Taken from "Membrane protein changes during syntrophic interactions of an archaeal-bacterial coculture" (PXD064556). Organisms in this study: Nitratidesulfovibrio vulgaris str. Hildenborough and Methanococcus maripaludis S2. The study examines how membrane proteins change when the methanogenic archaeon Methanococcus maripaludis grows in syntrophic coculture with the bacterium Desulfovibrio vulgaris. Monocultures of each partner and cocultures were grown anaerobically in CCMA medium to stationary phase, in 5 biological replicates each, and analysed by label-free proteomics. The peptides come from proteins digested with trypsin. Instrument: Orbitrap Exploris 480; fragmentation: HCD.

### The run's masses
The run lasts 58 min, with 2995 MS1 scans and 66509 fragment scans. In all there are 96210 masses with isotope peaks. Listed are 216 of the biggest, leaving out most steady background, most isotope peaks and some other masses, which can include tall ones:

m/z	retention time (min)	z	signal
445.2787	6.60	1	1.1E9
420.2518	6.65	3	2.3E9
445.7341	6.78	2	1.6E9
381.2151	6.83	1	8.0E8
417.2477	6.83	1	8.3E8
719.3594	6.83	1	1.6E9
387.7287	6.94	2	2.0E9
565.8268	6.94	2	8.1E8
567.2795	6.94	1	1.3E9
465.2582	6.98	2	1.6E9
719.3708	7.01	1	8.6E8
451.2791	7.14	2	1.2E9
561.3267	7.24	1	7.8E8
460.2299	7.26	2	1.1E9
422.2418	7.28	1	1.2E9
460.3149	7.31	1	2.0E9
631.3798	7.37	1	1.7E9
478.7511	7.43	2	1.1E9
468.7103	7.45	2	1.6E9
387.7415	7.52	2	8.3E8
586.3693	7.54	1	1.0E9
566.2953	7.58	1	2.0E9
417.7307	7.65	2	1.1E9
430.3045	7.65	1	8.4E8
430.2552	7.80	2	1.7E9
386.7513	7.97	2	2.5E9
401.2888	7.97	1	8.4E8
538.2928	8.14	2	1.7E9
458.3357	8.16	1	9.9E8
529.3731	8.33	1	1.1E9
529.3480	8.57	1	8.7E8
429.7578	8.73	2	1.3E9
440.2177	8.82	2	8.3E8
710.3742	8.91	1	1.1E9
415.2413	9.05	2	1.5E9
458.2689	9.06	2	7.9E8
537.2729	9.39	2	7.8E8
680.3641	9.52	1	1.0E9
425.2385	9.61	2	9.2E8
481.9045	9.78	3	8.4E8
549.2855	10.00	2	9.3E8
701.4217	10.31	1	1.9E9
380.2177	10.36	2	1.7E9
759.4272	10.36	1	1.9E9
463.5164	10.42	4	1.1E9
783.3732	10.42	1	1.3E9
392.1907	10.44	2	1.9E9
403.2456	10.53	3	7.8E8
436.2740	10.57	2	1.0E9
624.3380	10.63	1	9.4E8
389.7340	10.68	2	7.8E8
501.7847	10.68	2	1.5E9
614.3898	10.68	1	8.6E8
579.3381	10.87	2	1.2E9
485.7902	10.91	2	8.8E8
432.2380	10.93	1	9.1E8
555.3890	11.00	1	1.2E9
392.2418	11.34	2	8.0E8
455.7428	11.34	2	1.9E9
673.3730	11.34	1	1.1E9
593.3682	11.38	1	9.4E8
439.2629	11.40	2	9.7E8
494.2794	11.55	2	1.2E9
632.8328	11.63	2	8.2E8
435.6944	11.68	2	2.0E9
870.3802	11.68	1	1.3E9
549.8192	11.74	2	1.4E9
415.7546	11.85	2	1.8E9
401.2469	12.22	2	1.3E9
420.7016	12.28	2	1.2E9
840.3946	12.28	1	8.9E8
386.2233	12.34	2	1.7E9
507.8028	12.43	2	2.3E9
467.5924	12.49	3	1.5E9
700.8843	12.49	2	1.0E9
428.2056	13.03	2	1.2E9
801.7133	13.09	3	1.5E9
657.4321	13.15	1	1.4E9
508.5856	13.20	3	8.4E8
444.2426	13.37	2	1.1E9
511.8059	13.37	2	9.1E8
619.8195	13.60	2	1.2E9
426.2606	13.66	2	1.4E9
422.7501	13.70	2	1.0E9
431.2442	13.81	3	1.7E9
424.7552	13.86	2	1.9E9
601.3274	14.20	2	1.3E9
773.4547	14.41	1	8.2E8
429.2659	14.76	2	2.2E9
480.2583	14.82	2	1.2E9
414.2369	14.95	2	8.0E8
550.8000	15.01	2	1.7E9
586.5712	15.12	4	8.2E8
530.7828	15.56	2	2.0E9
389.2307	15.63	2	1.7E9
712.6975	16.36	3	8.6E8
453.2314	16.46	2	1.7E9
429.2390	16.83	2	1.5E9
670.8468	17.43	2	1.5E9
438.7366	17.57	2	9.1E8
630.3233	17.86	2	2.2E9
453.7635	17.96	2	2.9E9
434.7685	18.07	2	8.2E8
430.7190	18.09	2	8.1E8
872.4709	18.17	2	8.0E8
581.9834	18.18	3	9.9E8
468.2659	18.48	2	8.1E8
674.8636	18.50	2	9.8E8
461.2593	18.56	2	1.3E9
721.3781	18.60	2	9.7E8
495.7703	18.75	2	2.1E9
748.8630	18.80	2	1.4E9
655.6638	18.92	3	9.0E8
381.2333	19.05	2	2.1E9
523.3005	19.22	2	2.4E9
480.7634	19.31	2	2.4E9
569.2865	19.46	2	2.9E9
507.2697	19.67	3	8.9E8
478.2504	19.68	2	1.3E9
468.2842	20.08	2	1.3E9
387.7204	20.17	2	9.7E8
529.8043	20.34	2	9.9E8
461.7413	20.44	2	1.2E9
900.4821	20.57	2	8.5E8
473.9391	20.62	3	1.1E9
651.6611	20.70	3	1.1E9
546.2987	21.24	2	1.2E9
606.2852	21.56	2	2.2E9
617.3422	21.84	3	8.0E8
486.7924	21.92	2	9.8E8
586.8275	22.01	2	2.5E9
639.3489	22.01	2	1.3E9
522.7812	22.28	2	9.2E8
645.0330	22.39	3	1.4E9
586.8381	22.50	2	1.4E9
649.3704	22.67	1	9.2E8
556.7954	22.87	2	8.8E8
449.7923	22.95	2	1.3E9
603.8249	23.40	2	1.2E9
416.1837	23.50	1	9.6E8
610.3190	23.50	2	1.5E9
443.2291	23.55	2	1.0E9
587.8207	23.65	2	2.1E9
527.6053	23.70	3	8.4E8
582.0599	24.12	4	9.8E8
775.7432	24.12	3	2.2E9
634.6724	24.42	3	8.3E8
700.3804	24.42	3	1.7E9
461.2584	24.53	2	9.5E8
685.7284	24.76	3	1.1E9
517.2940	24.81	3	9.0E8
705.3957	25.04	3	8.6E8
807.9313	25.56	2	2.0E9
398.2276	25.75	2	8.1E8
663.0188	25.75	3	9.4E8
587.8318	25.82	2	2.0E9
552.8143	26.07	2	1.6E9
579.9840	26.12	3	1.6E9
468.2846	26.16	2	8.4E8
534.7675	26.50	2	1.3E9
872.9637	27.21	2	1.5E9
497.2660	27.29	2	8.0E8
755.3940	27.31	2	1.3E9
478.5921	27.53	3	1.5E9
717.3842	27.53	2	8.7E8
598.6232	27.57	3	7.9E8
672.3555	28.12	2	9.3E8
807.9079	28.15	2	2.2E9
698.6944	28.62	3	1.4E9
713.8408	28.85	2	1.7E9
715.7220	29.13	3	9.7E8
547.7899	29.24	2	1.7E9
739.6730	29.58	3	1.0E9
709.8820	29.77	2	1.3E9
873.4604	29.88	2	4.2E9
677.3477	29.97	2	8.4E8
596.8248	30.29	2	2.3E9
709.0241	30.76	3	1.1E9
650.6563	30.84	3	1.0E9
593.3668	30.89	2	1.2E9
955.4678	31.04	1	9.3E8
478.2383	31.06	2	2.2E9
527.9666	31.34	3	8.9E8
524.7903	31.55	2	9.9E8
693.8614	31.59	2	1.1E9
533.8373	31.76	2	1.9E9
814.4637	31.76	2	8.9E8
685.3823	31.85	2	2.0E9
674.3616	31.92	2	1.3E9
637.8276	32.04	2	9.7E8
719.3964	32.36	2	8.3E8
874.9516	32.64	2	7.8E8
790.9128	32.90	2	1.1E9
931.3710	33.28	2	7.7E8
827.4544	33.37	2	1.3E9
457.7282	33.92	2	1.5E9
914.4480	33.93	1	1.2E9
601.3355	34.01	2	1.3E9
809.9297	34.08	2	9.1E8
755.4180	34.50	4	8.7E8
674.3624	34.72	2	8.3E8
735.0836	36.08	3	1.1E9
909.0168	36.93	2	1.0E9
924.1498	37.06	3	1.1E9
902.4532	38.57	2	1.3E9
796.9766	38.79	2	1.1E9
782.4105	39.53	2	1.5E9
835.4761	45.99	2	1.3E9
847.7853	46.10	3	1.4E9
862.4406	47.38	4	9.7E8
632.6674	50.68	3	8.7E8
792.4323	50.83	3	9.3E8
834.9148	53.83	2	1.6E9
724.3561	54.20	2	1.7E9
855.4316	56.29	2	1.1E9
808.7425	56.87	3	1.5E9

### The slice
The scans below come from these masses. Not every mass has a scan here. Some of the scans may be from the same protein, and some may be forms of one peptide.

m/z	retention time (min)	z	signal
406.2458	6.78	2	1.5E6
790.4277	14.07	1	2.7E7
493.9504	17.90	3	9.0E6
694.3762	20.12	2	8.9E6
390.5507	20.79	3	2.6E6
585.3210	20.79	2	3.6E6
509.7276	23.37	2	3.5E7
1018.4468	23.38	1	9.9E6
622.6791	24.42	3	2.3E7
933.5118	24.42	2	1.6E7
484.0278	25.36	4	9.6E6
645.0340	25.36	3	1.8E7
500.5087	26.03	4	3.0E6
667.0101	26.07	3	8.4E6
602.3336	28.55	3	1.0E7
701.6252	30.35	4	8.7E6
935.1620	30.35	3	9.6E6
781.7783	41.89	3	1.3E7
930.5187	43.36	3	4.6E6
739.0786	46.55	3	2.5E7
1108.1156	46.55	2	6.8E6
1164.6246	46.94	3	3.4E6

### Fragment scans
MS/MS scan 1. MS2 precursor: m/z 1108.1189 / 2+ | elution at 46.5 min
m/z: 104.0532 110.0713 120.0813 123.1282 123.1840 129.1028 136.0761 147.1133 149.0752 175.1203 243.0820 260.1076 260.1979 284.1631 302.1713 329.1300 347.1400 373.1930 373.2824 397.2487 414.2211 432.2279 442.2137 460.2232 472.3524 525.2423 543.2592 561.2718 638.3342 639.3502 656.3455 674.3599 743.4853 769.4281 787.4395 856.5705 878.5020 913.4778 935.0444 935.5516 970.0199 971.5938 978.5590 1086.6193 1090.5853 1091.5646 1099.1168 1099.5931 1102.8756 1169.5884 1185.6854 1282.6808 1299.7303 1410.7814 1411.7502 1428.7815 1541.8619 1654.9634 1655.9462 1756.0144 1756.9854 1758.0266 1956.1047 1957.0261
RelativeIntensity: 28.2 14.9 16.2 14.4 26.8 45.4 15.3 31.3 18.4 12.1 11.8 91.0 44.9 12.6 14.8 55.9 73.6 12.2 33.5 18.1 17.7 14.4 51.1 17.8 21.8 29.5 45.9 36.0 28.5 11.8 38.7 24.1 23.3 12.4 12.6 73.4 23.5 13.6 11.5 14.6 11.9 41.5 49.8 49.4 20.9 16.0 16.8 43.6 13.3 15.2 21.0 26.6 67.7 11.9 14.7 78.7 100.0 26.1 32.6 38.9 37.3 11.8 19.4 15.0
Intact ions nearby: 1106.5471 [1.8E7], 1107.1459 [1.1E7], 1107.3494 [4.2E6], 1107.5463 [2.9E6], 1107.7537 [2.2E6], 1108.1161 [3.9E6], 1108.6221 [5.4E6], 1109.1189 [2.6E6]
Peak annotations: 104.0532 is imm M; 129.1028 is y1-H2O; 147.1133 is y1; 243.0820 is b2-NH3; 260.1076 is b2; 260.1979 is y2; 284.1631 is int(SIT-H2O); 302.1713 is int(SIT); 329.1300 is b3-H2O; 347.1400 is b3; 373.2824 is y3; 432.2279 is a4; 442.2137 is b4-H2O; 460.2232 is b4; 472.3524 is y4; 543.2592 is b5-H2O; 561.2718 is b5; 656.3455 is b6-H2O; 674.3599 is b6; 743.4853 is y6; 769.4281 is b7-H2O; 787.4395 is b7; 856.5705 is y7; 878.5020 is y15++; 935.0444 is y16++; 935.5516 is y16++ iso1; 971.5938 is y8; 978.5590 is y17++; 1086.6193 is y9; 1099.1168 is precursor-H2O++; 1099.5931 is precursor-NH3++; 1185.6854 is y10; 1299.7303 is y11; 1410.7814 is y12-H2O; 1411.7502 is y12-NH3; 1428.7815 is y12; 1541.8619 is y13; 1654.9634 is y14; 1756.0144 is y15; 1956.1047 is y17
Suggested sequence: MQSITILENVDDIRDVLLK
Posterior probability: 0.90
From: Flavoprotein related protein (MMP1167, Q6LY26, Methanococcus maripaludis)

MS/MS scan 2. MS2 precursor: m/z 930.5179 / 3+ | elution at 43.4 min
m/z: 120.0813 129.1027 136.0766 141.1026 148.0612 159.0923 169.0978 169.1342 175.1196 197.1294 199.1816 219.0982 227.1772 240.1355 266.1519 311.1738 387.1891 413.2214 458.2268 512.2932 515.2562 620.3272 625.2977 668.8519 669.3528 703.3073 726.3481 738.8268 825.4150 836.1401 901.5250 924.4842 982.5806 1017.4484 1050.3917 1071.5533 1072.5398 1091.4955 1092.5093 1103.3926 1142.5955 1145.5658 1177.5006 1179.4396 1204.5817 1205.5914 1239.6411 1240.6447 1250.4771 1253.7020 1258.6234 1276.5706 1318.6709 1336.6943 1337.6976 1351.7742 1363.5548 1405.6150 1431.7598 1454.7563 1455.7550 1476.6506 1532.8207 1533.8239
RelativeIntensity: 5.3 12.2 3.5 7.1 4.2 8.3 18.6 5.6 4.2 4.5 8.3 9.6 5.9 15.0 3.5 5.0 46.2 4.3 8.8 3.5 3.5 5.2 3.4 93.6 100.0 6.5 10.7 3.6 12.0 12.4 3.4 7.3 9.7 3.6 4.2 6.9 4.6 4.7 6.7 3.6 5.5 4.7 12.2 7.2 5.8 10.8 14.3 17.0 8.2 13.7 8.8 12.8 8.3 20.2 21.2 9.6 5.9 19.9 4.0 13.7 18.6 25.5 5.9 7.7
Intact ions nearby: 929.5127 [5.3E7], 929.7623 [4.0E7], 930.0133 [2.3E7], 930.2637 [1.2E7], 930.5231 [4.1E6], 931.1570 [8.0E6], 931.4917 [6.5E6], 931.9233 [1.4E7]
Peak annotations: no assignments
Suggested sequence: unknown

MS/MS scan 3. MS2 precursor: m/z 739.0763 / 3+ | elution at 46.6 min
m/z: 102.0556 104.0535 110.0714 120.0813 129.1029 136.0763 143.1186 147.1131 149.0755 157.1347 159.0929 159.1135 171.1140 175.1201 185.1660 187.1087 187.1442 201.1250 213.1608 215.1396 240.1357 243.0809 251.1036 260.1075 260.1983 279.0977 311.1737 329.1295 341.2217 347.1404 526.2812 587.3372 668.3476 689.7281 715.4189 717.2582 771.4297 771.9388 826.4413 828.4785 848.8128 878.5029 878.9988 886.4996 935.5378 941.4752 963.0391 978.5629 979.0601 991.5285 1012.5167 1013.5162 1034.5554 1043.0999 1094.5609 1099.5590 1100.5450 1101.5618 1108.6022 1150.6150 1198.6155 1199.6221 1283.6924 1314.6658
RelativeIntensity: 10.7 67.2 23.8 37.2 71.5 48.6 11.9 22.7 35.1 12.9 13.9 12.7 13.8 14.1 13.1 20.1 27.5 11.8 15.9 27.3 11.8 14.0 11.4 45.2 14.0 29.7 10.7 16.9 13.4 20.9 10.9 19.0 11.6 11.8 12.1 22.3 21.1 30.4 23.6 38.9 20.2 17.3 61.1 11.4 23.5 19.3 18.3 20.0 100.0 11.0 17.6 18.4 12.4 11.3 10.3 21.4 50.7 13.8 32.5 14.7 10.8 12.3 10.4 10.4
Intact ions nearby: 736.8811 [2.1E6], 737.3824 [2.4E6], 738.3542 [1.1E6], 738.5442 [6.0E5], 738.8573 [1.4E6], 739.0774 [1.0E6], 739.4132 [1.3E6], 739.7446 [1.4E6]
The same neutral mass as scan 1, in a different charge state and at about the same time. Recurring here: that scan's b2, b3, y1, y2, y15++ and y17++.
Peak annotations: 102.0556 is imm E; 104.0535 is imm M; 129.1029 is y1-H2O; 147.1131 is y1; 187.1442 is y3++; 243.0809 is b2-NH3; 260.1075 is b2; 260.1983 is y2; 329.1295 is b3-H2O; 347.1404 is b3; 771.4297 is y13++; 878.5029 is y15++; 978.5629 is y17++; 1012.5167 is b9-H2O; 1013.5162 is b9-NH3
Suggested sequence: MQSITILENVDDIRDVLLK
Posterior probability: 0.90
From: Flavoprotein related protein (MMP1167, Q6LY26, Methanococcus maripaludis)

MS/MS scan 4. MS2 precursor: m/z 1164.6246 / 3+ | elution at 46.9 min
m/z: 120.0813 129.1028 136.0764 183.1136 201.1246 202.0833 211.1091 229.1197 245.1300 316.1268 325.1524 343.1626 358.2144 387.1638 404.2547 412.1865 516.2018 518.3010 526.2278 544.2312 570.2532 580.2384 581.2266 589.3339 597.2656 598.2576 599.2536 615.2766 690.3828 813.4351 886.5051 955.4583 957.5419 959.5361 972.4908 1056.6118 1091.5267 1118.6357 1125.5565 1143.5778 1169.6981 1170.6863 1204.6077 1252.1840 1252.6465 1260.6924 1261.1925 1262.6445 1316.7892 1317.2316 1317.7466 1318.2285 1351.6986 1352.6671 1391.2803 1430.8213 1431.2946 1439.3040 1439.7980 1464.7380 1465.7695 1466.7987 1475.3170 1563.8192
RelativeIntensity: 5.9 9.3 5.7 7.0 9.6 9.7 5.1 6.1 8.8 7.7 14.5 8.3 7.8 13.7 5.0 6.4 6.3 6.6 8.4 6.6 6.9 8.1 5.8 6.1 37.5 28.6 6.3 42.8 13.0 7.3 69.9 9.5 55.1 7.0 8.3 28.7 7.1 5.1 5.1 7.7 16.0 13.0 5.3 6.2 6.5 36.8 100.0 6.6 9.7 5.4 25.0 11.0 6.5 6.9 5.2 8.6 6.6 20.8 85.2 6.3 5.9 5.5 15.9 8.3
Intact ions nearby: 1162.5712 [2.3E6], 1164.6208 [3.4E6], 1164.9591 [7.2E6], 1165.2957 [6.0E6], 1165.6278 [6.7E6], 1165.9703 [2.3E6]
Peak annotations: 120.0813 is imm F; 129.1028 is y1-H2O; 136.0764 is imm Y; 201.1246 is a2; 202.0833 is int(NS); 211.1091 is b2-H2O; 229.1197 is b2; 245.1300 is int(PF); 316.1268 is int(NSN); 325.1524 is b3-H2O; 343.1626 is b3; 358.2144 is int(PFL); 387.1638 is int(NSNA); 404.2547 is y4; 412.1865 is b4-H2O; 518.3010 is y5; 526.2278 is b5-H2O; 589.3339 is y6; 597.2656 is b6-H2O; 615.2766 is b6; 690.3828 is y7; 886.5051 is y9; 955.4583 is b9-NH3; 957.5419 is y10; 972.4908 is b9; 1056.6118 is y11; 1169.6981 is y12; 1252.1840 is y24-NH3++; 1260.6924 is y24++; 1261.1925 is y24++ iso1; 1317.2316 is y25++; 1352.6671 is b13-H2O; 1439.3040 is y27++
Suggested sequence: EVNSNAPFLPGMLQTGKYDLFLVAPVTANSVAK
Posterior probability: 0.90
From: Flavoprotein related protein (MMP1167, Q6LY26, Methanococcus maripaludis)

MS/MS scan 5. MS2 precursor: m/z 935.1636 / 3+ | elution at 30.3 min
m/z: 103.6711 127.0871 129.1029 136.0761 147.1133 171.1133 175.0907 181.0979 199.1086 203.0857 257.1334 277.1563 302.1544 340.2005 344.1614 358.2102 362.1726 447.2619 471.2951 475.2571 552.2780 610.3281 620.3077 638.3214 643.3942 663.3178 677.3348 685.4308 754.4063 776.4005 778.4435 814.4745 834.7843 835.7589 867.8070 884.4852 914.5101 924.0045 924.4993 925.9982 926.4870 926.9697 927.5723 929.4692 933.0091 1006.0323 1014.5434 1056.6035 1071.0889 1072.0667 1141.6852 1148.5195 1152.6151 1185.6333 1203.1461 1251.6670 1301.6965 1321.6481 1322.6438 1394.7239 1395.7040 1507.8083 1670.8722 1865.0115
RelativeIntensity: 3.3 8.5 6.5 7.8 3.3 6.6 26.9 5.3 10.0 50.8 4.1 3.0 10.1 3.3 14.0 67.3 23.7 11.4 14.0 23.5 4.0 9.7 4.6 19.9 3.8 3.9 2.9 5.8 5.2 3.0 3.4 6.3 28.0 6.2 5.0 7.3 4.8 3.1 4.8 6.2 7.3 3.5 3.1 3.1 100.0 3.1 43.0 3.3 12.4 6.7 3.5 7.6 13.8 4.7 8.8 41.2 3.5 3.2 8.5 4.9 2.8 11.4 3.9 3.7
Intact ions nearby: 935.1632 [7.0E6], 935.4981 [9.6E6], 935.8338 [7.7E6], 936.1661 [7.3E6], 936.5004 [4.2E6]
Peak annotations: 129.1029 is y1-H2O; 136.0761 is imm Y; 147.1133 is y1; 171.1133 is int(PT-CO); 175.0907 is a2; 181.0979 is int(PT-H2O); 199.1086 is int(PT); 203.0857 is b2; 277.1563 is int(YI); 302.1544 is b3; 340.2005 is y4-H2O; 344.1614 is int(PTY-H2O); 358.2102 is y4; 362.1726 is int(PTY); 471.2951 is y5; 475.2571 is int(PTYI); 552.2780 is int(PPDNK); 638.3214 is int(PTYIY); 663.3178 is b6; 685.4308 is y7; 776.4005 is b7; 778.4435 is y14++; 814.4745 is y8; 834.7843 is y22+++; 867.8070 is y23+++; 884.4852 is y16++; 924.0045 is y17-H2O++; 924.4993 is y17-NH3++; 933.0091 is y17++; 1006.0323 is y18-NH3++; 1014.5434 is y18++; 1056.6035 is y10; 1071.0889 is y19++; 1152.6151 is y20++; 1185.6333 is y11; 1203.1461 is y21++; 1251.6670 is y22++; 1865.0115 is y17
Suggested sequence: AMVPTYIYPPDNKKEEIETILPGGK
Posterior probability: 0.99
From: Flavoprotein related protein (MMP1167, Q6LY26, Methanococcus maripaludis)

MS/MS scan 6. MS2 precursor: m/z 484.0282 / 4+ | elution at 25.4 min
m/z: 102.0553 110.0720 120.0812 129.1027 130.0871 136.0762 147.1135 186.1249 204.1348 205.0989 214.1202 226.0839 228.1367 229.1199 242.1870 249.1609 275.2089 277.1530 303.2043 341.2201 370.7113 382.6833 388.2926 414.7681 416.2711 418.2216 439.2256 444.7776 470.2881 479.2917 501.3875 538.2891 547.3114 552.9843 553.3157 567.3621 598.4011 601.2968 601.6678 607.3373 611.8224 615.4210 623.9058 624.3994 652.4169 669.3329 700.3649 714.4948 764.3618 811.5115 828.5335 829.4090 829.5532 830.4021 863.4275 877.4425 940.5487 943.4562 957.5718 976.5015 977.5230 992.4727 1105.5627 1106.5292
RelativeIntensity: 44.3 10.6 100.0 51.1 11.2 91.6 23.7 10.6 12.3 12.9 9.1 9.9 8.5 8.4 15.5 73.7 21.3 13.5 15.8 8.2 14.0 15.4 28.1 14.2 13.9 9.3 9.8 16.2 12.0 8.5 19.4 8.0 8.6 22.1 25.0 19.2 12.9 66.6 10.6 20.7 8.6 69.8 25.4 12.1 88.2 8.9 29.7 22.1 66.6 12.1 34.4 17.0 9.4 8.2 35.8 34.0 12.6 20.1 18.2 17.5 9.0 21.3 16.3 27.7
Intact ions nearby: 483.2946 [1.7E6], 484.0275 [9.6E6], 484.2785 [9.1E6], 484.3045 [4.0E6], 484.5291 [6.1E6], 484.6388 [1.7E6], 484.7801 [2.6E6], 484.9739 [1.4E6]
Peak annotations: 102.0553 is imm E; 129.1027 is y1-H2O; 130.0871 is y1-NH3; 136.0762 is imm Y; 147.1135 is y1; 186.1249 is int(NV-CO); 214.1202 is int(NV); 228.1367 is int(NI); 229.1199 is int(VE); 242.1870 is int(LK); 249.1609 is a2; 275.2089 is y2; 277.1530 is b2; 341.2201 is int(NIL); 388.2926 is y3; 414.7681 is y7++; 439.2256 is b7++; 470.2881 is y8-H2O++; 479.2917 is y8++; 552.9843 is y14+++; 553.3157 is y14+++ iso1; 598.4011 is y5-NH3; 601.2968 is b10-H2O++; 607.3373 is y15+++; 615.4210 is y5; 714.4948 is y6; 811.5115 is y7-NH3; 828.5335 is y7; 877.4425 is b7; 940.5487 is y8-NH3; 957.5718 is y8; 976.5015 is b8; 1105.5627 is b9
Suggested sequence: LYIRDTDVENVNILKK
Posterior probability: 0.99
From: Flavoprotein related protein (MMP1167, Q6LY26, Methanococcus maripaludis)

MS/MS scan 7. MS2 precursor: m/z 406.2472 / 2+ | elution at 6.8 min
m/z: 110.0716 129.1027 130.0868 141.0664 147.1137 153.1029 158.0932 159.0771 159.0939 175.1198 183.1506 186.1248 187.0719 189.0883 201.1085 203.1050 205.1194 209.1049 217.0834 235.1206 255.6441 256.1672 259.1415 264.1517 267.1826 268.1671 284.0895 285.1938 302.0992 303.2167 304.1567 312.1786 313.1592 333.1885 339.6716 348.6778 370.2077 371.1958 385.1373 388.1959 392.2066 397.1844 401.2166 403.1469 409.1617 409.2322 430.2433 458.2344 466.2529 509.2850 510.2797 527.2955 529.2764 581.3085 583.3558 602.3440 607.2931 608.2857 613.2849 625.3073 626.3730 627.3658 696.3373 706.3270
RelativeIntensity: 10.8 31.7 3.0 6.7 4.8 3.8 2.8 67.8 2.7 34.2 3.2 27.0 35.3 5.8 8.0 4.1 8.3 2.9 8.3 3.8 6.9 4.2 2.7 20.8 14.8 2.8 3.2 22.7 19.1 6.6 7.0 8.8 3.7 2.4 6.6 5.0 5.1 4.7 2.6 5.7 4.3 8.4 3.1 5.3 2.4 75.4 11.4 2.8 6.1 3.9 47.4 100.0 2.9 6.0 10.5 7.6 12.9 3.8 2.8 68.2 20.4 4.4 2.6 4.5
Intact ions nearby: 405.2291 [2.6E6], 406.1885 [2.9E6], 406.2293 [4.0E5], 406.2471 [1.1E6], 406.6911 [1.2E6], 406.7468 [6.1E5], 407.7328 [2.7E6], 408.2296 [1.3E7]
Peak annotations: 158.0932 is y1-NH3; 175.1198 is y1; 186.1248 is b2; 259.1415 is y2-NH3; 264.1517 is y5++; 267.1826 is b3-H2O; 268.1671 is b3-NH3; 285.1938 is b3; 333.1885 is y3; 430.2433 is y4; 509.2850 is y5-H2O; 527.2955 is y5
Suggested sequence: GKVPPGTR
Posterior probability: 0.99
From: Rubredoxin (rdl, Q726L3, Nitratidesulfovibrio vulgaris)
Looks chimeric with: DADTPHR/2 at m/z 406.19, with 187.0719 is b2; 302.0992 is b3; 312.1786 is y2; 403.1469 is b4; 409.2322 is y3; 510.2797 is y4; 625.3073 is y5

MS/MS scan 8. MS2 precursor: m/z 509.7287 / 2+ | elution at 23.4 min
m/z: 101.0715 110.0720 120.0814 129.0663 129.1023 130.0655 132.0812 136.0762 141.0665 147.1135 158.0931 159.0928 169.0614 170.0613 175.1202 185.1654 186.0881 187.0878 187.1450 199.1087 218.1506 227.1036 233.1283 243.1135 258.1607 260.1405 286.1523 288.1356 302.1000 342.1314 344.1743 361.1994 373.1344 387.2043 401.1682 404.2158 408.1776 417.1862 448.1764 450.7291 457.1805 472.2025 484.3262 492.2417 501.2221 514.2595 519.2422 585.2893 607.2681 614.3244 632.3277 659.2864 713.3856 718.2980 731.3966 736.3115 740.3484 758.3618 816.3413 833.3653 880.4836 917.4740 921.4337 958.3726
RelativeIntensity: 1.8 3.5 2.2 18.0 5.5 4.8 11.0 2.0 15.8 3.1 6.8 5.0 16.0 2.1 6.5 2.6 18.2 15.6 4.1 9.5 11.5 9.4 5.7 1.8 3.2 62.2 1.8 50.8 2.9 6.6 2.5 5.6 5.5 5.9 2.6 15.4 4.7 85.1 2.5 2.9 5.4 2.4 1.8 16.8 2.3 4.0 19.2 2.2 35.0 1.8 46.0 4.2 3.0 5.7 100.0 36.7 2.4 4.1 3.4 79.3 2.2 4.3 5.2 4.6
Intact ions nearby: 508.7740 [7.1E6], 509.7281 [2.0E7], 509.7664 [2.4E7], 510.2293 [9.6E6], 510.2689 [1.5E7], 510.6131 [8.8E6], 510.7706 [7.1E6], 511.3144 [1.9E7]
Peak annotations: 158.0931 is a2; 159.0928 is imm W; 169.0614 is b2-NH3; 175.1202 is y1; 186.0881 is b2; 342.1314 is int(PED); 344.1743 is y2-NH3; 361.1994 is y2; 408.1776 is y6-H2O++; 417.1862 is y6++; 492.2417 is y3; 607.2681 is y4; 718.2980 is y5-H2O; 736.3115 is y5; 816.3413 is y6-NH3; 833.3653 is y6
Suggested sequence: ANPEDMWR
Posterior probability: 0.99
From: Rubredoxin (rdl, Q726L3, Nitratidesulfovibrio vulgaris)

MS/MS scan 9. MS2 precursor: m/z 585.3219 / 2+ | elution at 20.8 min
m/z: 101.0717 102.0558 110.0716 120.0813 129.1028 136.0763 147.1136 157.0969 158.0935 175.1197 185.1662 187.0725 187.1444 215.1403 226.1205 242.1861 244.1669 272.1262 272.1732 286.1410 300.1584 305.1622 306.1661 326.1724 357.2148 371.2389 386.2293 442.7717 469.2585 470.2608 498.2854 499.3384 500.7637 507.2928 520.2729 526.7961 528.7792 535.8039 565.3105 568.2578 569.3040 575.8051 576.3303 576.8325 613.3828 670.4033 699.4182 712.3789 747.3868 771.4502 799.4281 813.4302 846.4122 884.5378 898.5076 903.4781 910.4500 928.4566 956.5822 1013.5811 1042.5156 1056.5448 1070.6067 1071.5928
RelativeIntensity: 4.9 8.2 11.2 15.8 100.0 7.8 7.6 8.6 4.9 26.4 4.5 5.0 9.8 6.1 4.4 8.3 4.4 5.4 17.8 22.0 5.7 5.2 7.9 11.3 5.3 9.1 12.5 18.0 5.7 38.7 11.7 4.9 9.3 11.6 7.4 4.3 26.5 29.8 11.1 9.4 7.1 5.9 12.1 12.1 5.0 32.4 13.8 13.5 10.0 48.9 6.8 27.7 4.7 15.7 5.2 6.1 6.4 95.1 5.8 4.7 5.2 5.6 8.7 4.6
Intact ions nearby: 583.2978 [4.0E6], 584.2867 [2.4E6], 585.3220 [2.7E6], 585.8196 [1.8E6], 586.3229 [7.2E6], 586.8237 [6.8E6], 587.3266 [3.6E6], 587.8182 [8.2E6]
Peak annotations: 120.0813 is imm F; 136.0763 is imm Y; 158.0935 is y1-NH3; 175.1197 is y1; 242.1861 is b2; 357.2148 is b3; 528.7792 is y8++; 565.3105 is y4; 712.3789 is y5; 813.4302 is y6; 910.4500 is y7-H2O; 928.4566 is y7; 1056.5448 is y8
Suggested sequence: LKDTFYNIR
Posterior probability: 0.99
From: Flavoprotein related protein (MMP1167, Q6LY26, Methanococcus maripaludis)

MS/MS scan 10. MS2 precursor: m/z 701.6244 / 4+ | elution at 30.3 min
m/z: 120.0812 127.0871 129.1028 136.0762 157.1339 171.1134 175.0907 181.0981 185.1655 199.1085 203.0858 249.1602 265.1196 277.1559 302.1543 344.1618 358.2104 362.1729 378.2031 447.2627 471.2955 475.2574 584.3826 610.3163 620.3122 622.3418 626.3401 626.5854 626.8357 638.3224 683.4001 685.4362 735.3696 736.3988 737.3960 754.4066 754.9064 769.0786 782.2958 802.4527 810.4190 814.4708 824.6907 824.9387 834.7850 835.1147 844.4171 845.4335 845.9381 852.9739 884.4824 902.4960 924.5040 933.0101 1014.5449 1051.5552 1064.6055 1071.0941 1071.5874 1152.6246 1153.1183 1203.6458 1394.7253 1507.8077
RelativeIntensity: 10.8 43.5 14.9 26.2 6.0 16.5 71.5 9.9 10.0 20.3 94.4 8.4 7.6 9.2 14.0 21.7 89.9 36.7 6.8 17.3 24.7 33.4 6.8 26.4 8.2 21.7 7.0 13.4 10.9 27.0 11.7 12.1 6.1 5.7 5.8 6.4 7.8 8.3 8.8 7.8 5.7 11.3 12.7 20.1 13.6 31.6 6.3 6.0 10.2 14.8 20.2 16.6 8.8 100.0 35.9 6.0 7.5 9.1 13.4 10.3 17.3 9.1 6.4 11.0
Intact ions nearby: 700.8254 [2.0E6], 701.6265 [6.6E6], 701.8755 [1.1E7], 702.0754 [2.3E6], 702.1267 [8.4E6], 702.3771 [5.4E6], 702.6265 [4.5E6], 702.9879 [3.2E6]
Same neutral mass as scan 5, at another charge and at about the same time. Recurring here: that scan's y7, y8, y16++, y17++, y18++, y19++, y20++ and y22+++.
Peak annotations: 129.1028 is y1-H2O; 136.0762 is imm Y; 171.1134 is int(PT-CO); 175.0907 is a2; 181.0981 is int(PT-H2O); 199.1085 is int(PT); 203.0858 is b2; 249.1602 is int(YI-CO); 265.1196 is int(TY); 277.1559 is int(YI); 302.1543 is b3; 344.1618 is int(PTY-H2O); 358.2104 is y4; 362.1729 is int(PTY); 378.2031 is int(TYI); 471.2955 is y5; 475.2574 is int(PTYI); 584.3826 is y6; 622.3418 is y17+++; 626.3401 is y22++++; 626.5854 is y22++++ iso1; 626.8357 is y22++++ iso2; 638.3224 is int(PTYIY); 685.4362 is y7; 814.4708 is y8; 834.7850 is y22+++; 835.1147 is y22+++ iso1; 884.4824 is y16++; 924.5040 is y17-NH3++; 933.0101 is y17++; 1014.5449 is y18++; 1071.0941 is y19++; 1071.5874 is y19++ iso1; 1152.6246 is y20++; 1153.1183 is y20++ iso1
Suggested sequence: AMVPTYIYPPDNKKEEIETILPGGK
Posterior probability: 0.99
From: Flavoprotein related protein (MMP1167, Q6LY26, Methanococcus maripaludis)

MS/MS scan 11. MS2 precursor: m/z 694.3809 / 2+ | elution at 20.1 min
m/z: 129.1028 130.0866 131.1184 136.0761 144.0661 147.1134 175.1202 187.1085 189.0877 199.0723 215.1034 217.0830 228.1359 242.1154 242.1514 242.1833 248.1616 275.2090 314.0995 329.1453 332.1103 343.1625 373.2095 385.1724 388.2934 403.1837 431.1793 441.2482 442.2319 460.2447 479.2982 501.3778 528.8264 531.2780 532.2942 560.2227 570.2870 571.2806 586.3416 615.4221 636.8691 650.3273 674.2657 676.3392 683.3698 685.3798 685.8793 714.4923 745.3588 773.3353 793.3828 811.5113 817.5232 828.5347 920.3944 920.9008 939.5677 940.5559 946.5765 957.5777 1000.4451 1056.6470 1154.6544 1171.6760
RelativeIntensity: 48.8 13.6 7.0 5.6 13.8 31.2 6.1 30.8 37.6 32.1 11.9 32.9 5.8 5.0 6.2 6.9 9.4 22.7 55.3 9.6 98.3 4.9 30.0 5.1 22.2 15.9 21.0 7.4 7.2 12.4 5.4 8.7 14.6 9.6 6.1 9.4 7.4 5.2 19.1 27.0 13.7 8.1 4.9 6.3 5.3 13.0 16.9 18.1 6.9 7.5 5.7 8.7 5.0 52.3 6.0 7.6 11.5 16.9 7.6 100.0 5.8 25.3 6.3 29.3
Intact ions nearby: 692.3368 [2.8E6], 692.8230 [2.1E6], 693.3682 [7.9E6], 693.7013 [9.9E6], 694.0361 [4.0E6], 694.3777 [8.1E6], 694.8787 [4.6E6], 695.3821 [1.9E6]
Against scan 6, this peptide measures about 545.34 Da lighter. Shared peaks include scan 6's y1, y2, y3, y5, y6, y7 and y8. Shifted by that mass: scan 6's b7 to 332.1103 (b3 here), b9 to 560.2227 (b5 here).
Peak annotations: 129.1028 is y1-H2O; 130.0866 is y1-NH3; 147.1134 is y1; 187.1085 is int(DV-CO); 189.0877 is a2; 199.0723 is b2-H2O; 215.1034 is int(DV); 217.0830 is b2; 228.1359 is int(NI); 275.2090 is y2; 314.0995 is b3-H2O; 332.1103 is b3; 343.1625 is int(VEN); 388.2934 is y3; 403.1837 is a4; 431.1793 is b4; 441.2482 is int(NVNI); 442.2319 is int(VENV); 501.3778 is y4; 528.8264 is y9++; 560.2227 is b5; 586.3416 is y10++; 615.4221 is y5; 636.8691 is y11++; 674.2657 is b6; 685.3798 is precursor-H2O++; 685.8793 is precursor-H2O++ iso1; 714.4923 is y6; 773.3353 is b7; 811.5113 is y7-NH3; 828.5347 is y7; 939.5677 is y8-H2O; 940.5559 is y8-NH3; 957.5777 is y8; 1056.6470 is y9; 1154.6544 is y10-NH3; 1171.6760 is y10
Suggested sequence: DTDVENVNILKK
Posterior probability: 0.99
From: Flavoprotein related protein (MMP1167, Q6LY26, Methanococcus maripaludis)

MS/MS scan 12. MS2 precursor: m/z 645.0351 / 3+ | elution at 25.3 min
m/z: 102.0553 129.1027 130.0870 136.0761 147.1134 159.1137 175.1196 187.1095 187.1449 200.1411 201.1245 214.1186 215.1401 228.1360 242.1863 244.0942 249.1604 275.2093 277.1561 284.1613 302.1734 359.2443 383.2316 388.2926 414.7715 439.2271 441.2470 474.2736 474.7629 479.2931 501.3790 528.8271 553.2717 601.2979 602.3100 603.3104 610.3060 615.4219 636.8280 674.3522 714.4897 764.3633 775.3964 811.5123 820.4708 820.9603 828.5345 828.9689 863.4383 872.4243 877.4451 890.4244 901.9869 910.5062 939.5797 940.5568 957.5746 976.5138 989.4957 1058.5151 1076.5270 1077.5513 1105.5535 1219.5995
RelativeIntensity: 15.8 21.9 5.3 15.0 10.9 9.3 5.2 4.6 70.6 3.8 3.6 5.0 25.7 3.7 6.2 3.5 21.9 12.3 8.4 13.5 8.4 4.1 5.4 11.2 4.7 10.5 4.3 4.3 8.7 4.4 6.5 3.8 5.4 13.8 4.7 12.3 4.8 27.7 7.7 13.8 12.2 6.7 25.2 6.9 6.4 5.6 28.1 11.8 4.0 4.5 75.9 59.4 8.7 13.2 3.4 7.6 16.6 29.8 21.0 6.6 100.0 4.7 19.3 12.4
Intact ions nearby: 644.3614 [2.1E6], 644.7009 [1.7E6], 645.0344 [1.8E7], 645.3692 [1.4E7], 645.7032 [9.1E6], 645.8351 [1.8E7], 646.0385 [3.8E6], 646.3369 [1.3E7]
The same neutral mass as scan 6, at another charge and at about the same time. Shared peaks include scan 6's y2, y3, y5, y6, y7, y7++, y8 and y8++.
Peak annotations: 102.0553 is imm E; 129.1027 is y1-H2O; 130.0870 is y1-NH3; 136.0761 is imm Y; 147.1134 is y1; 200.1411 is int(NI-CO); 214.1186 is int(NV); 228.1360 is int(NI); 242.1863 is int(LK); 244.0942 is int(EN); 249.1604 is a2; 275.2093 is y2; 277.1561 is b2; 388.2926 is y3; 414.7715 is y7++; 439.2271 is b7++; 441.2470 is int(NVNI); 479.2931 is y8++; 501.3790 is y4; 528.8271 is y9++; 601.2979 is b10-H2O++; 610.3060 is b10++; 615.4219 is y5; 714.4897 is y6; 811.5123 is y7-NH3; 828.5345 is y7; 828.9689 is y14++; 877.4451 is b7; 901.9869 is y15-NH3++; 910.5062 is y15++; 940.5568 is y8-NH3; 957.5746 is y8; 976.5138 is b8; 1105.5535 is b9; 1219.5995 is b10
Suggested sequence: LYIRDTDVENVNILKK
Posterior probability: 0.99
From: Flavoprotein related protein (MMP1167, Q6LY26, Methanococcus maripaludis)
Looks chimeric with: TLSVDTAEDLAR/2 at m/z 645.84, with 175.1196 is y1; 215.1401 is b2; 302.1734 is b3; 359.2443 is y3; 603.3104 is y5; 674.3522 is y6; 775.3964 is y7; 890.4244 is y8; 989.4957 is y9; 1076.5270 is y10

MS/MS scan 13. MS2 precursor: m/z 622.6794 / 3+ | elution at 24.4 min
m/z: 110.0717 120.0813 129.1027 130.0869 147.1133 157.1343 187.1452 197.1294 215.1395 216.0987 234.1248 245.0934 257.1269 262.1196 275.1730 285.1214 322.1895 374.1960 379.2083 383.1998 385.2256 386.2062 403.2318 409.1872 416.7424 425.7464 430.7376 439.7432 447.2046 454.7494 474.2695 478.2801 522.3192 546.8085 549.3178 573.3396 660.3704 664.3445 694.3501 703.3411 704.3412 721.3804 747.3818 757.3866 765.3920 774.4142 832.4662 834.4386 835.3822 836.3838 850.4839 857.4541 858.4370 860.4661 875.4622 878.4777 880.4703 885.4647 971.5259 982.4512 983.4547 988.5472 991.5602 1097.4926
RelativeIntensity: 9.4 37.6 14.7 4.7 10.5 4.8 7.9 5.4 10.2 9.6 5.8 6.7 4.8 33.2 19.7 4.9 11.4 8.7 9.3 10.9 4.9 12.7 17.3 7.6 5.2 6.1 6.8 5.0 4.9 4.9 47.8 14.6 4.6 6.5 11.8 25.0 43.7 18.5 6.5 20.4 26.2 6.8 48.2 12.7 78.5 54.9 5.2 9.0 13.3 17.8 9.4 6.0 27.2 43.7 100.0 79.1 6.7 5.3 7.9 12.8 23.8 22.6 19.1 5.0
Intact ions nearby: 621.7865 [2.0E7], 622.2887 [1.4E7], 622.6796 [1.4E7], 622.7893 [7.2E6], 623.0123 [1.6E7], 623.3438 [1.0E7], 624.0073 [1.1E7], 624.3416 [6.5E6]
Peak annotations: 110.0717 is imm H; 129.1027 is y1-H2O; 130.0869 is y1-NH3; 147.1133 is y1; 157.1343 is a2; 187.1452 is int(TL-CO); 197.1294 is int(TL-H2O); 215.1395 is int(TL); 216.0987 is int(TN); 257.1269 is int(AQG); 275.1730 is y3; 322.1895 is b3; 374.1960 is b8-H2O++; 379.2083 is b4; 383.1998 is b8++; 386.2062 is y4-NH3; 403.2318 is y4; 430.7376 is b9-H2O++; 439.7432 is b9++; 474.2695 is y5; 478.2801 is b5; 546.8085 is b11++; 549.3178 is b6; 573.3396 is y6; 660.3704 is y7; 664.3445 is b7; 747.3818 is b8-H2O; 757.3866 is y8-NH3; 765.3920 is b8; 774.4142 is y8; 850.4839 is a9; 857.4541 is y9-H2O; 858.4370 is y9-NH3; 860.4661 is b18++; 875.4622 is y9; 878.4777 is b9; 971.5259 is y10-NH3; 988.5472 is y10; 991.5602 is b10
Suggested sequence: IAHGVADTLITNSVAQGAK
Posterior probability: 0.99
From: Flavoprotein related protein (MMP1167, Q6LY26, Methanococcus maripaludis)

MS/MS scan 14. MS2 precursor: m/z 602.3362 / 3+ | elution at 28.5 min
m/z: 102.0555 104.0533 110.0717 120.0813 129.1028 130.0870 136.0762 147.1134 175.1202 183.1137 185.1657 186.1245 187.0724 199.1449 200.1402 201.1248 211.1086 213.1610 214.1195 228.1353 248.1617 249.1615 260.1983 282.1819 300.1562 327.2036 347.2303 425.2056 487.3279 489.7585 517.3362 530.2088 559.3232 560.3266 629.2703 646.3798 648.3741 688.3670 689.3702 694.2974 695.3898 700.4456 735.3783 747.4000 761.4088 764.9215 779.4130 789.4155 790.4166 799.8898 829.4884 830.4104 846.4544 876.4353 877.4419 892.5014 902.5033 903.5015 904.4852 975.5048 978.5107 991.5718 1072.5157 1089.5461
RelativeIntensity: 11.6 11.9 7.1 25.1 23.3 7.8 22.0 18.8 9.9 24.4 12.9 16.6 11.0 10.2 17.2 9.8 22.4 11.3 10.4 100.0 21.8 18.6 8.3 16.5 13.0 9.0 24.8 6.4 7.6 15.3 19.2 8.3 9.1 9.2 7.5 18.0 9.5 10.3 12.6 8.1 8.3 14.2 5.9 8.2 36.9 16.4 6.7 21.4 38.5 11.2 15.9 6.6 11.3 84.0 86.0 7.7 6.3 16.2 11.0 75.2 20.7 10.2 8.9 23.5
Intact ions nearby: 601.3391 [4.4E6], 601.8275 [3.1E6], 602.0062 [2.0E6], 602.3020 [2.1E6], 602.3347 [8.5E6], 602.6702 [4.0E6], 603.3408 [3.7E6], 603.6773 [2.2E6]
Relative to scan 12, the neutral mass is about 128.10 Da lighter. Shared peaks include scan 12's b7 and y1. Shifted by that mass, divided by the ion's charge: that scan's y3 to 260.1983 (y2 here), y5 to 487.3279 (y4 here), y7 to 700.4456 (y6 here), y8 to 829.4884 (y7 here), y14++ to 764.9215 (y13++ here).
Peak annotations: 102.0555 is imm E; 129.1028 is y1-H2O; 130.0870 is y1-NH3; 136.0762 is imm Y; 147.1134 is y1; 249.1615 is a2; 260.1983 is y2; 487.3279 is y4; 700.4456 is y6; 764.9215 is y13++; 829.4884 is y7; 846.4544 is y14++; 877.4419 is b7
Suggested sequence: LYIRDTDVENVNILK
Posterior probability: 0.99
From: Flavoprotein related protein (MMP1167, Q6LY26, Methanococcus maripaludis)
Looks chimeric with: EGLLTEGDLVR/2 at m/z 601.33, with 175.1202 is y1; 187.0724 is b2; 300.1562 is b3; 559.3232 is y5; 688.3670 is y6; 789.4155 is y7; 902.5033 is y8

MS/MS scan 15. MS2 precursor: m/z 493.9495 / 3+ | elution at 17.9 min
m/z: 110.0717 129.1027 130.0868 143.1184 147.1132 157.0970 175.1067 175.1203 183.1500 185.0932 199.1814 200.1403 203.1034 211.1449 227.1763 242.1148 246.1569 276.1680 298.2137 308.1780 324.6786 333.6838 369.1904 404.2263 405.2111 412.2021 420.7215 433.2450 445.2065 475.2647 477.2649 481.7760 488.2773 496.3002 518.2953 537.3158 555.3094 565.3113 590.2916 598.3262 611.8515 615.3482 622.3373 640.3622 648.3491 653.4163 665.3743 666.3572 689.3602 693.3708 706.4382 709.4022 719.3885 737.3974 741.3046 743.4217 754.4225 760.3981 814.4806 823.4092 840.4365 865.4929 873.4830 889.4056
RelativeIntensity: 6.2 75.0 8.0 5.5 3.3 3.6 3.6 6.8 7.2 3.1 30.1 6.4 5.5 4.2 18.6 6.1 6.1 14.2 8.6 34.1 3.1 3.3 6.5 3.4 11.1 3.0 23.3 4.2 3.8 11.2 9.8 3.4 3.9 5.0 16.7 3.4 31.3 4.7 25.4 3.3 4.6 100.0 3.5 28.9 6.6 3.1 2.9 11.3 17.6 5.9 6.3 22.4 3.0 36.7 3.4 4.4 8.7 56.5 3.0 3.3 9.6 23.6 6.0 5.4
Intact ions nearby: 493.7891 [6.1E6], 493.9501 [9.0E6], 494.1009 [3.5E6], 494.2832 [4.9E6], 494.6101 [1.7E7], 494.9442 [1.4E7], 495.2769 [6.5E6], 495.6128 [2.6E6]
Peak annotations: no assignments
Suggested sequence: no peptide assigned
Some peaks fit a peptide that may have been co-isolated: LLAVDAAASR/2 at m/z 493.79, with 175.1203 is y1; 227.1763 is b2; 298.2137 is b3; 404.2263 is y4; 475.2647 is y5; 590.2916 is y6; 689.3602 is y7; 760.3981 is y8; 873.4830 is y9

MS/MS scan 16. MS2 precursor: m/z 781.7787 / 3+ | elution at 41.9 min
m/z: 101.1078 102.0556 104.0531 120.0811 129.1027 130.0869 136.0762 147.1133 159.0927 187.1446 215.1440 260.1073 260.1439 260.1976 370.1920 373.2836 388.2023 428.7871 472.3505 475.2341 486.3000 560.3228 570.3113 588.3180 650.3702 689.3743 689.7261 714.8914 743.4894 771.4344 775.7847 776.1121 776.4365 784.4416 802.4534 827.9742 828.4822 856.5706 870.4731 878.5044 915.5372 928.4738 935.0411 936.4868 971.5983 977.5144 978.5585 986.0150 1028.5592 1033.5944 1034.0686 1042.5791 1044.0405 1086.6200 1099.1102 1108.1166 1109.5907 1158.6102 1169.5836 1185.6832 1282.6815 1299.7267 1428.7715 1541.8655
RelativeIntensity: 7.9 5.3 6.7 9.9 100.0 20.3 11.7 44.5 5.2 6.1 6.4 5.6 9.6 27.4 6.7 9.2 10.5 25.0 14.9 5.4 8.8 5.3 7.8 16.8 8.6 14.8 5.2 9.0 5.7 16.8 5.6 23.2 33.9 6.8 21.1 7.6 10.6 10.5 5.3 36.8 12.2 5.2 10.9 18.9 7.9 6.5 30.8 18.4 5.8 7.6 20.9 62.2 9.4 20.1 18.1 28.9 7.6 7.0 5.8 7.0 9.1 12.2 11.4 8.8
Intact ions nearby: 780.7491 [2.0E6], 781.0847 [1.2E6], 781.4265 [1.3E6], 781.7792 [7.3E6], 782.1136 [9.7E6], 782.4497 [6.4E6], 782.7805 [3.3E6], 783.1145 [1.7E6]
Against scan 1, this peptide measures about 128.09 Da heavier. Shared peaks include scan 1's y9, y10, y11, y12, y13, y15++, y16++ and y17++. Shifted by that mass: scan 1's b2 to 388.2023 (b3 here), b3 to 475.2341 (b4 here), b4 to 588.3180 (b5 here), b5 to 689.3743 (b6 here), b6 to 802.4534 (b7 here).
Peak annotations: 101.1078 is a1; 102.0556 is imm E; 104.0531 is imm M; 129.1027 is y1-H2O; 130.0869 is y1-NH3; 147.1133 is y1; 187.1446 is y3++; 260.1073 is int(MQ); 260.1439 is b2; 260.1976 is y2; 370.1920 is b3-H2O; 373.2836 is y3; 388.2023 is b3; 428.7871 is y7++; 472.3505 is y4; 475.2341 is b4; 486.3000 is y8++; 560.3228 is a5; 570.3113 is b5-H2O; 588.3180 is b5; 650.3702 is y11++; 689.3743 is b6; 714.8914 is y12++; 743.4894 is y6; 771.4344 is y13++; 784.4416 is b7-H2O; 802.4534 is b7; 827.9742 is y14++; 828.4822 is y14++ iso1; 856.5706 is y7; 878.5044 is y15++; 915.5372 is b8; 935.0411 is y16++; 936.4868 is b16++; 971.5983 is y8; 977.5144 is b17-NH3++; 978.5585 is y17++; 986.0150 is b17++; 1033.5944 is y18-H2O++; 1034.0686 is y18-NH3++; 1042.5791 is y18++; 1086.6200 is y9; 1099.1102 is b19++; 1108.1166 is y19++; 1158.6102 is b10; 1185.6832 is y10; 1299.7267 is y11; 1428.7715 is y12; 1541.8655 is y13
Suggested sequence: KMQSITILENVDDIRDVLLK
Posterior probability: 0.99
From: Flavoprotein related protein (MMP1167, Q6LY26, Methanococcus maripaludis)

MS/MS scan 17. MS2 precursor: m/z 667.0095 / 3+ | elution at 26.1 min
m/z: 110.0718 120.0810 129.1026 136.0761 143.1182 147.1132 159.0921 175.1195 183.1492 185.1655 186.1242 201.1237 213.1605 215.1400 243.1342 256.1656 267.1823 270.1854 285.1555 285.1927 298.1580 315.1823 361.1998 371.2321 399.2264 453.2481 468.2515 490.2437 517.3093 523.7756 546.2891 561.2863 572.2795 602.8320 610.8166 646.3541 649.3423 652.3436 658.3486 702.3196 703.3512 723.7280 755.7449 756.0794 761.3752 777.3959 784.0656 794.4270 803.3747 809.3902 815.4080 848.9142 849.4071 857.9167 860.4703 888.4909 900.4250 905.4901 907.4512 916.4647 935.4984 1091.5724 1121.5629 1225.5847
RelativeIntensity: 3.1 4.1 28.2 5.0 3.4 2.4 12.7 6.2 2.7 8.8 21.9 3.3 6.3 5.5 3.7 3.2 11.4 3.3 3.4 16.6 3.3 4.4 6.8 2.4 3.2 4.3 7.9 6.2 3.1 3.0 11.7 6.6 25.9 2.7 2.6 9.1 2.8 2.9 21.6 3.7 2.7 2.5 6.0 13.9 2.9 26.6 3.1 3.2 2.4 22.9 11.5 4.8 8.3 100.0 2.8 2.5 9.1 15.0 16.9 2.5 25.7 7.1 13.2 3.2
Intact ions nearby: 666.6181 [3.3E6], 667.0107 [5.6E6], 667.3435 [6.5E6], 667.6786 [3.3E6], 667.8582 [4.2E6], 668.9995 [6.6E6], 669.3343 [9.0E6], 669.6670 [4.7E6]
Compared with scan 7, this peptide measures about 1187.53 Da heavier. The peaks in common include scan 7's b2, b3 and y1. Shifted by that mass, divided by the ion's charge: that scan's y5++ to 857.9167 (y14++ here).
Peak annotations: 120.0810 is imm F; 159.0921 is imm W; 175.1195 is y1; 186.1242 is b2; 267.1823 is b3-H2O; 285.1927 is b3; 361.1998 is y2; 490.2437 is y3; 572.2795 is y14+++; 702.3196 is y5; 809.3902 is y13++; 815.4080 is y6; 848.9142 is y14-H2O++; 849.4071 is y14-NH3++; 857.9167 is y14++; 907.4512 is y15++
Suggested sequence: GKVPPGTRFEDLPDEWR
Posterior probability: 0.99
From: Rubredoxin (rdl, Q726L3, Nitratidesulfovibrio vulgaris)

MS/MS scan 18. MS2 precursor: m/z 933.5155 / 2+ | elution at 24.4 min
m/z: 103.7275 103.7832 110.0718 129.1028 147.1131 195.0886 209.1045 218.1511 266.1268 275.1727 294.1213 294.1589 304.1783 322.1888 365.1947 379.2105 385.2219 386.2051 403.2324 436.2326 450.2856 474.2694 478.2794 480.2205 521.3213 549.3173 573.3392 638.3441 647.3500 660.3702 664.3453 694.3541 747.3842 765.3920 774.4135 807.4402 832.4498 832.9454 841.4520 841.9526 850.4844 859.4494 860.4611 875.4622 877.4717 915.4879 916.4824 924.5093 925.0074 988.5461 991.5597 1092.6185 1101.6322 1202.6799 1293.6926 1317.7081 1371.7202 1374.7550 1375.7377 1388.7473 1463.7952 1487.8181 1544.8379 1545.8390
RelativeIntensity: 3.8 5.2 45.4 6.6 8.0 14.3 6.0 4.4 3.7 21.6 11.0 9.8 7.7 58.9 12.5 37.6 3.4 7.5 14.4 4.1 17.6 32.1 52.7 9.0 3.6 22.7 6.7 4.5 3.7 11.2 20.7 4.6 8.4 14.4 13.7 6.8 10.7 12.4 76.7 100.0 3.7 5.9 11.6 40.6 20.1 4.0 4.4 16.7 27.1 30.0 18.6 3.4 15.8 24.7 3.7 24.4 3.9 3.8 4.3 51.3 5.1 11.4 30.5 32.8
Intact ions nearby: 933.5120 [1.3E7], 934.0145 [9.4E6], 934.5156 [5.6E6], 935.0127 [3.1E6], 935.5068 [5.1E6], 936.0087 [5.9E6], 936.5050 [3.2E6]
Same neutral mass as scan 13, at another charge and at about the same time. Recurring here: scan 13's y3, y4, y5, y6, y7, y8, y9 and y10.
Peak annotations: 110.0718 is imm H; 129.1028 is y1-H2O; 147.1131 is y1; 195.0886 is int(HG); 209.1045 is int(AH); 218.1511 is y2; 266.1268 is int(AHG); 275.1727 is y3; 294.1589 is int(HGV); 304.1783 is b3-H2O; 322.1888 is b3; 365.1947 is int(AHGV); 379.2105 is b4; 385.2219 is y4-H2O; 386.2051 is y4-NH3; 403.2324 is y4; 450.2856 is a5; 474.2694 is y5; 478.2794 is b5; 521.3213 is a6; 549.3173 is b6; 573.3392 is y6; 638.3441 is b13-H2O++; 647.3500 is b13++; 660.3702 is y7; 664.3453 is b7; 747.3842 is b8-H2O; 765.3920 is b8; 774.4135 is y8; 832.4498 is y17-H2O++; 832.9454 is y17-NH3++; 841.4520 is y17++; 841.9526 is y17++ iso1; 860.4611 is b18++; 875.4622 is y9; 924.5093 is precursor-H2O++; 925.0074 is precursor-NH3++; 988.5461 is y10; 991.5597 is b10; 1092.6185 is b11; 1101.6322 is y11; 1202.6799 is y12; 1293.6926 is b13; 1317.7081 is y13; 1371.7202 is y14-NH3; 1374.7550 is b14-H2O; 1375.7377 is b14-NH3; 1388.7473 is y14; 1463.7952 is b15; 1487.8181 is y15; 1544.8379 is y16; 1545.8390 is y16 iso1
Suggested sequence: IAHGVADTLITNSVAQGAK
Posterior probability: 0.99
From: Flavoprotein related protein (MMP1167, Q6LY26, Methanococcus maripaludis)

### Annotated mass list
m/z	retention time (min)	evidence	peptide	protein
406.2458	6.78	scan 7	GKVPPGTR	rdl
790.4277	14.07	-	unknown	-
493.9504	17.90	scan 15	unknown	-
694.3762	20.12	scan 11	DTDVENVNILKK	Flavoprotein related protein (Q6LY26)
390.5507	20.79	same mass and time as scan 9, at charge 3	LKDTFYNIR	Flavoprotein related protein (Q6LY26)
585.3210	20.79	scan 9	LKDTFYNIR	Flavoprotein related protein (Q6LY26)
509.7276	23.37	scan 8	ANPEDMWR	rdl
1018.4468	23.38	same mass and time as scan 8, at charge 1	ANPEDMWR	rdl
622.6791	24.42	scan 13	IAHGVADTLITNSVAQGAK	Flavoprotein related protein (Q6LY26)
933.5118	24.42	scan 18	IAHGVADTLITNSVAQGAK	Flavoprotein related protein (Q6LY26)
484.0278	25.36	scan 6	LYIRDTDVENVNILKK	Flavoprotein related protein (Q6LY26)
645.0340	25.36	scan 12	LYIRDTDVENVNILKK	Flavoprotein related protein (Q6LY26)
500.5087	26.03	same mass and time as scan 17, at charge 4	GKVPPGTRFEDLPDEWR	rdl
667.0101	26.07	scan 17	GKVPPGTRFEDLPDEWR	rdl
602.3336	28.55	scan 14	LYIRDTDVENVNILK	Flavoprotein related protein (Q6LY26)
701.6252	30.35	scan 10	AMVPTYIYPPDNKKEEIETILPGGK	Flavoprotein related protein (Q6LY26)
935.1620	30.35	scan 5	AMVPTYIYPPDNKKEEIETILPGGK	Flavoprotein related protein (Q6LY26)
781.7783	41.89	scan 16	KMQSITILENVDDIRDVLLK	Flavoprotein related protein (Q6LY26)
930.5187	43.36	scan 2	unknown	-
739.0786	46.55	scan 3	MQSITILENVDDIRDVLLK	Flavoprotein related protein (Q6LY26)
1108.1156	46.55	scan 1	MQSITILENVDDIRDVLLK	Flavoprotein related protein (Q6LY26)
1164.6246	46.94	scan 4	EVNSNAPFLPGMLQTGKYDLFLVAPVTANSVAK	Flavoprotein related protein (Q6LY26)

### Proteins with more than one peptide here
- Scans 1, 3, 4, 5, 6, 9, 10, 11, 12, 13, 14, 16 and 18: 9 peptides of Flavoprotein related protein (MMP1167, Q6LY26, Methanococcus maripaludis). These scans cover residues 55-63, 65-141 and 145-179 of its 184 residues.
- Scans 7, 8 and 17: 3 peptides of Rubredoxin (rdl, Q726L3, Nitratidesulfovibrio vulgaris). These scans cover residues 2-9 and 28-44 of its 75 residues.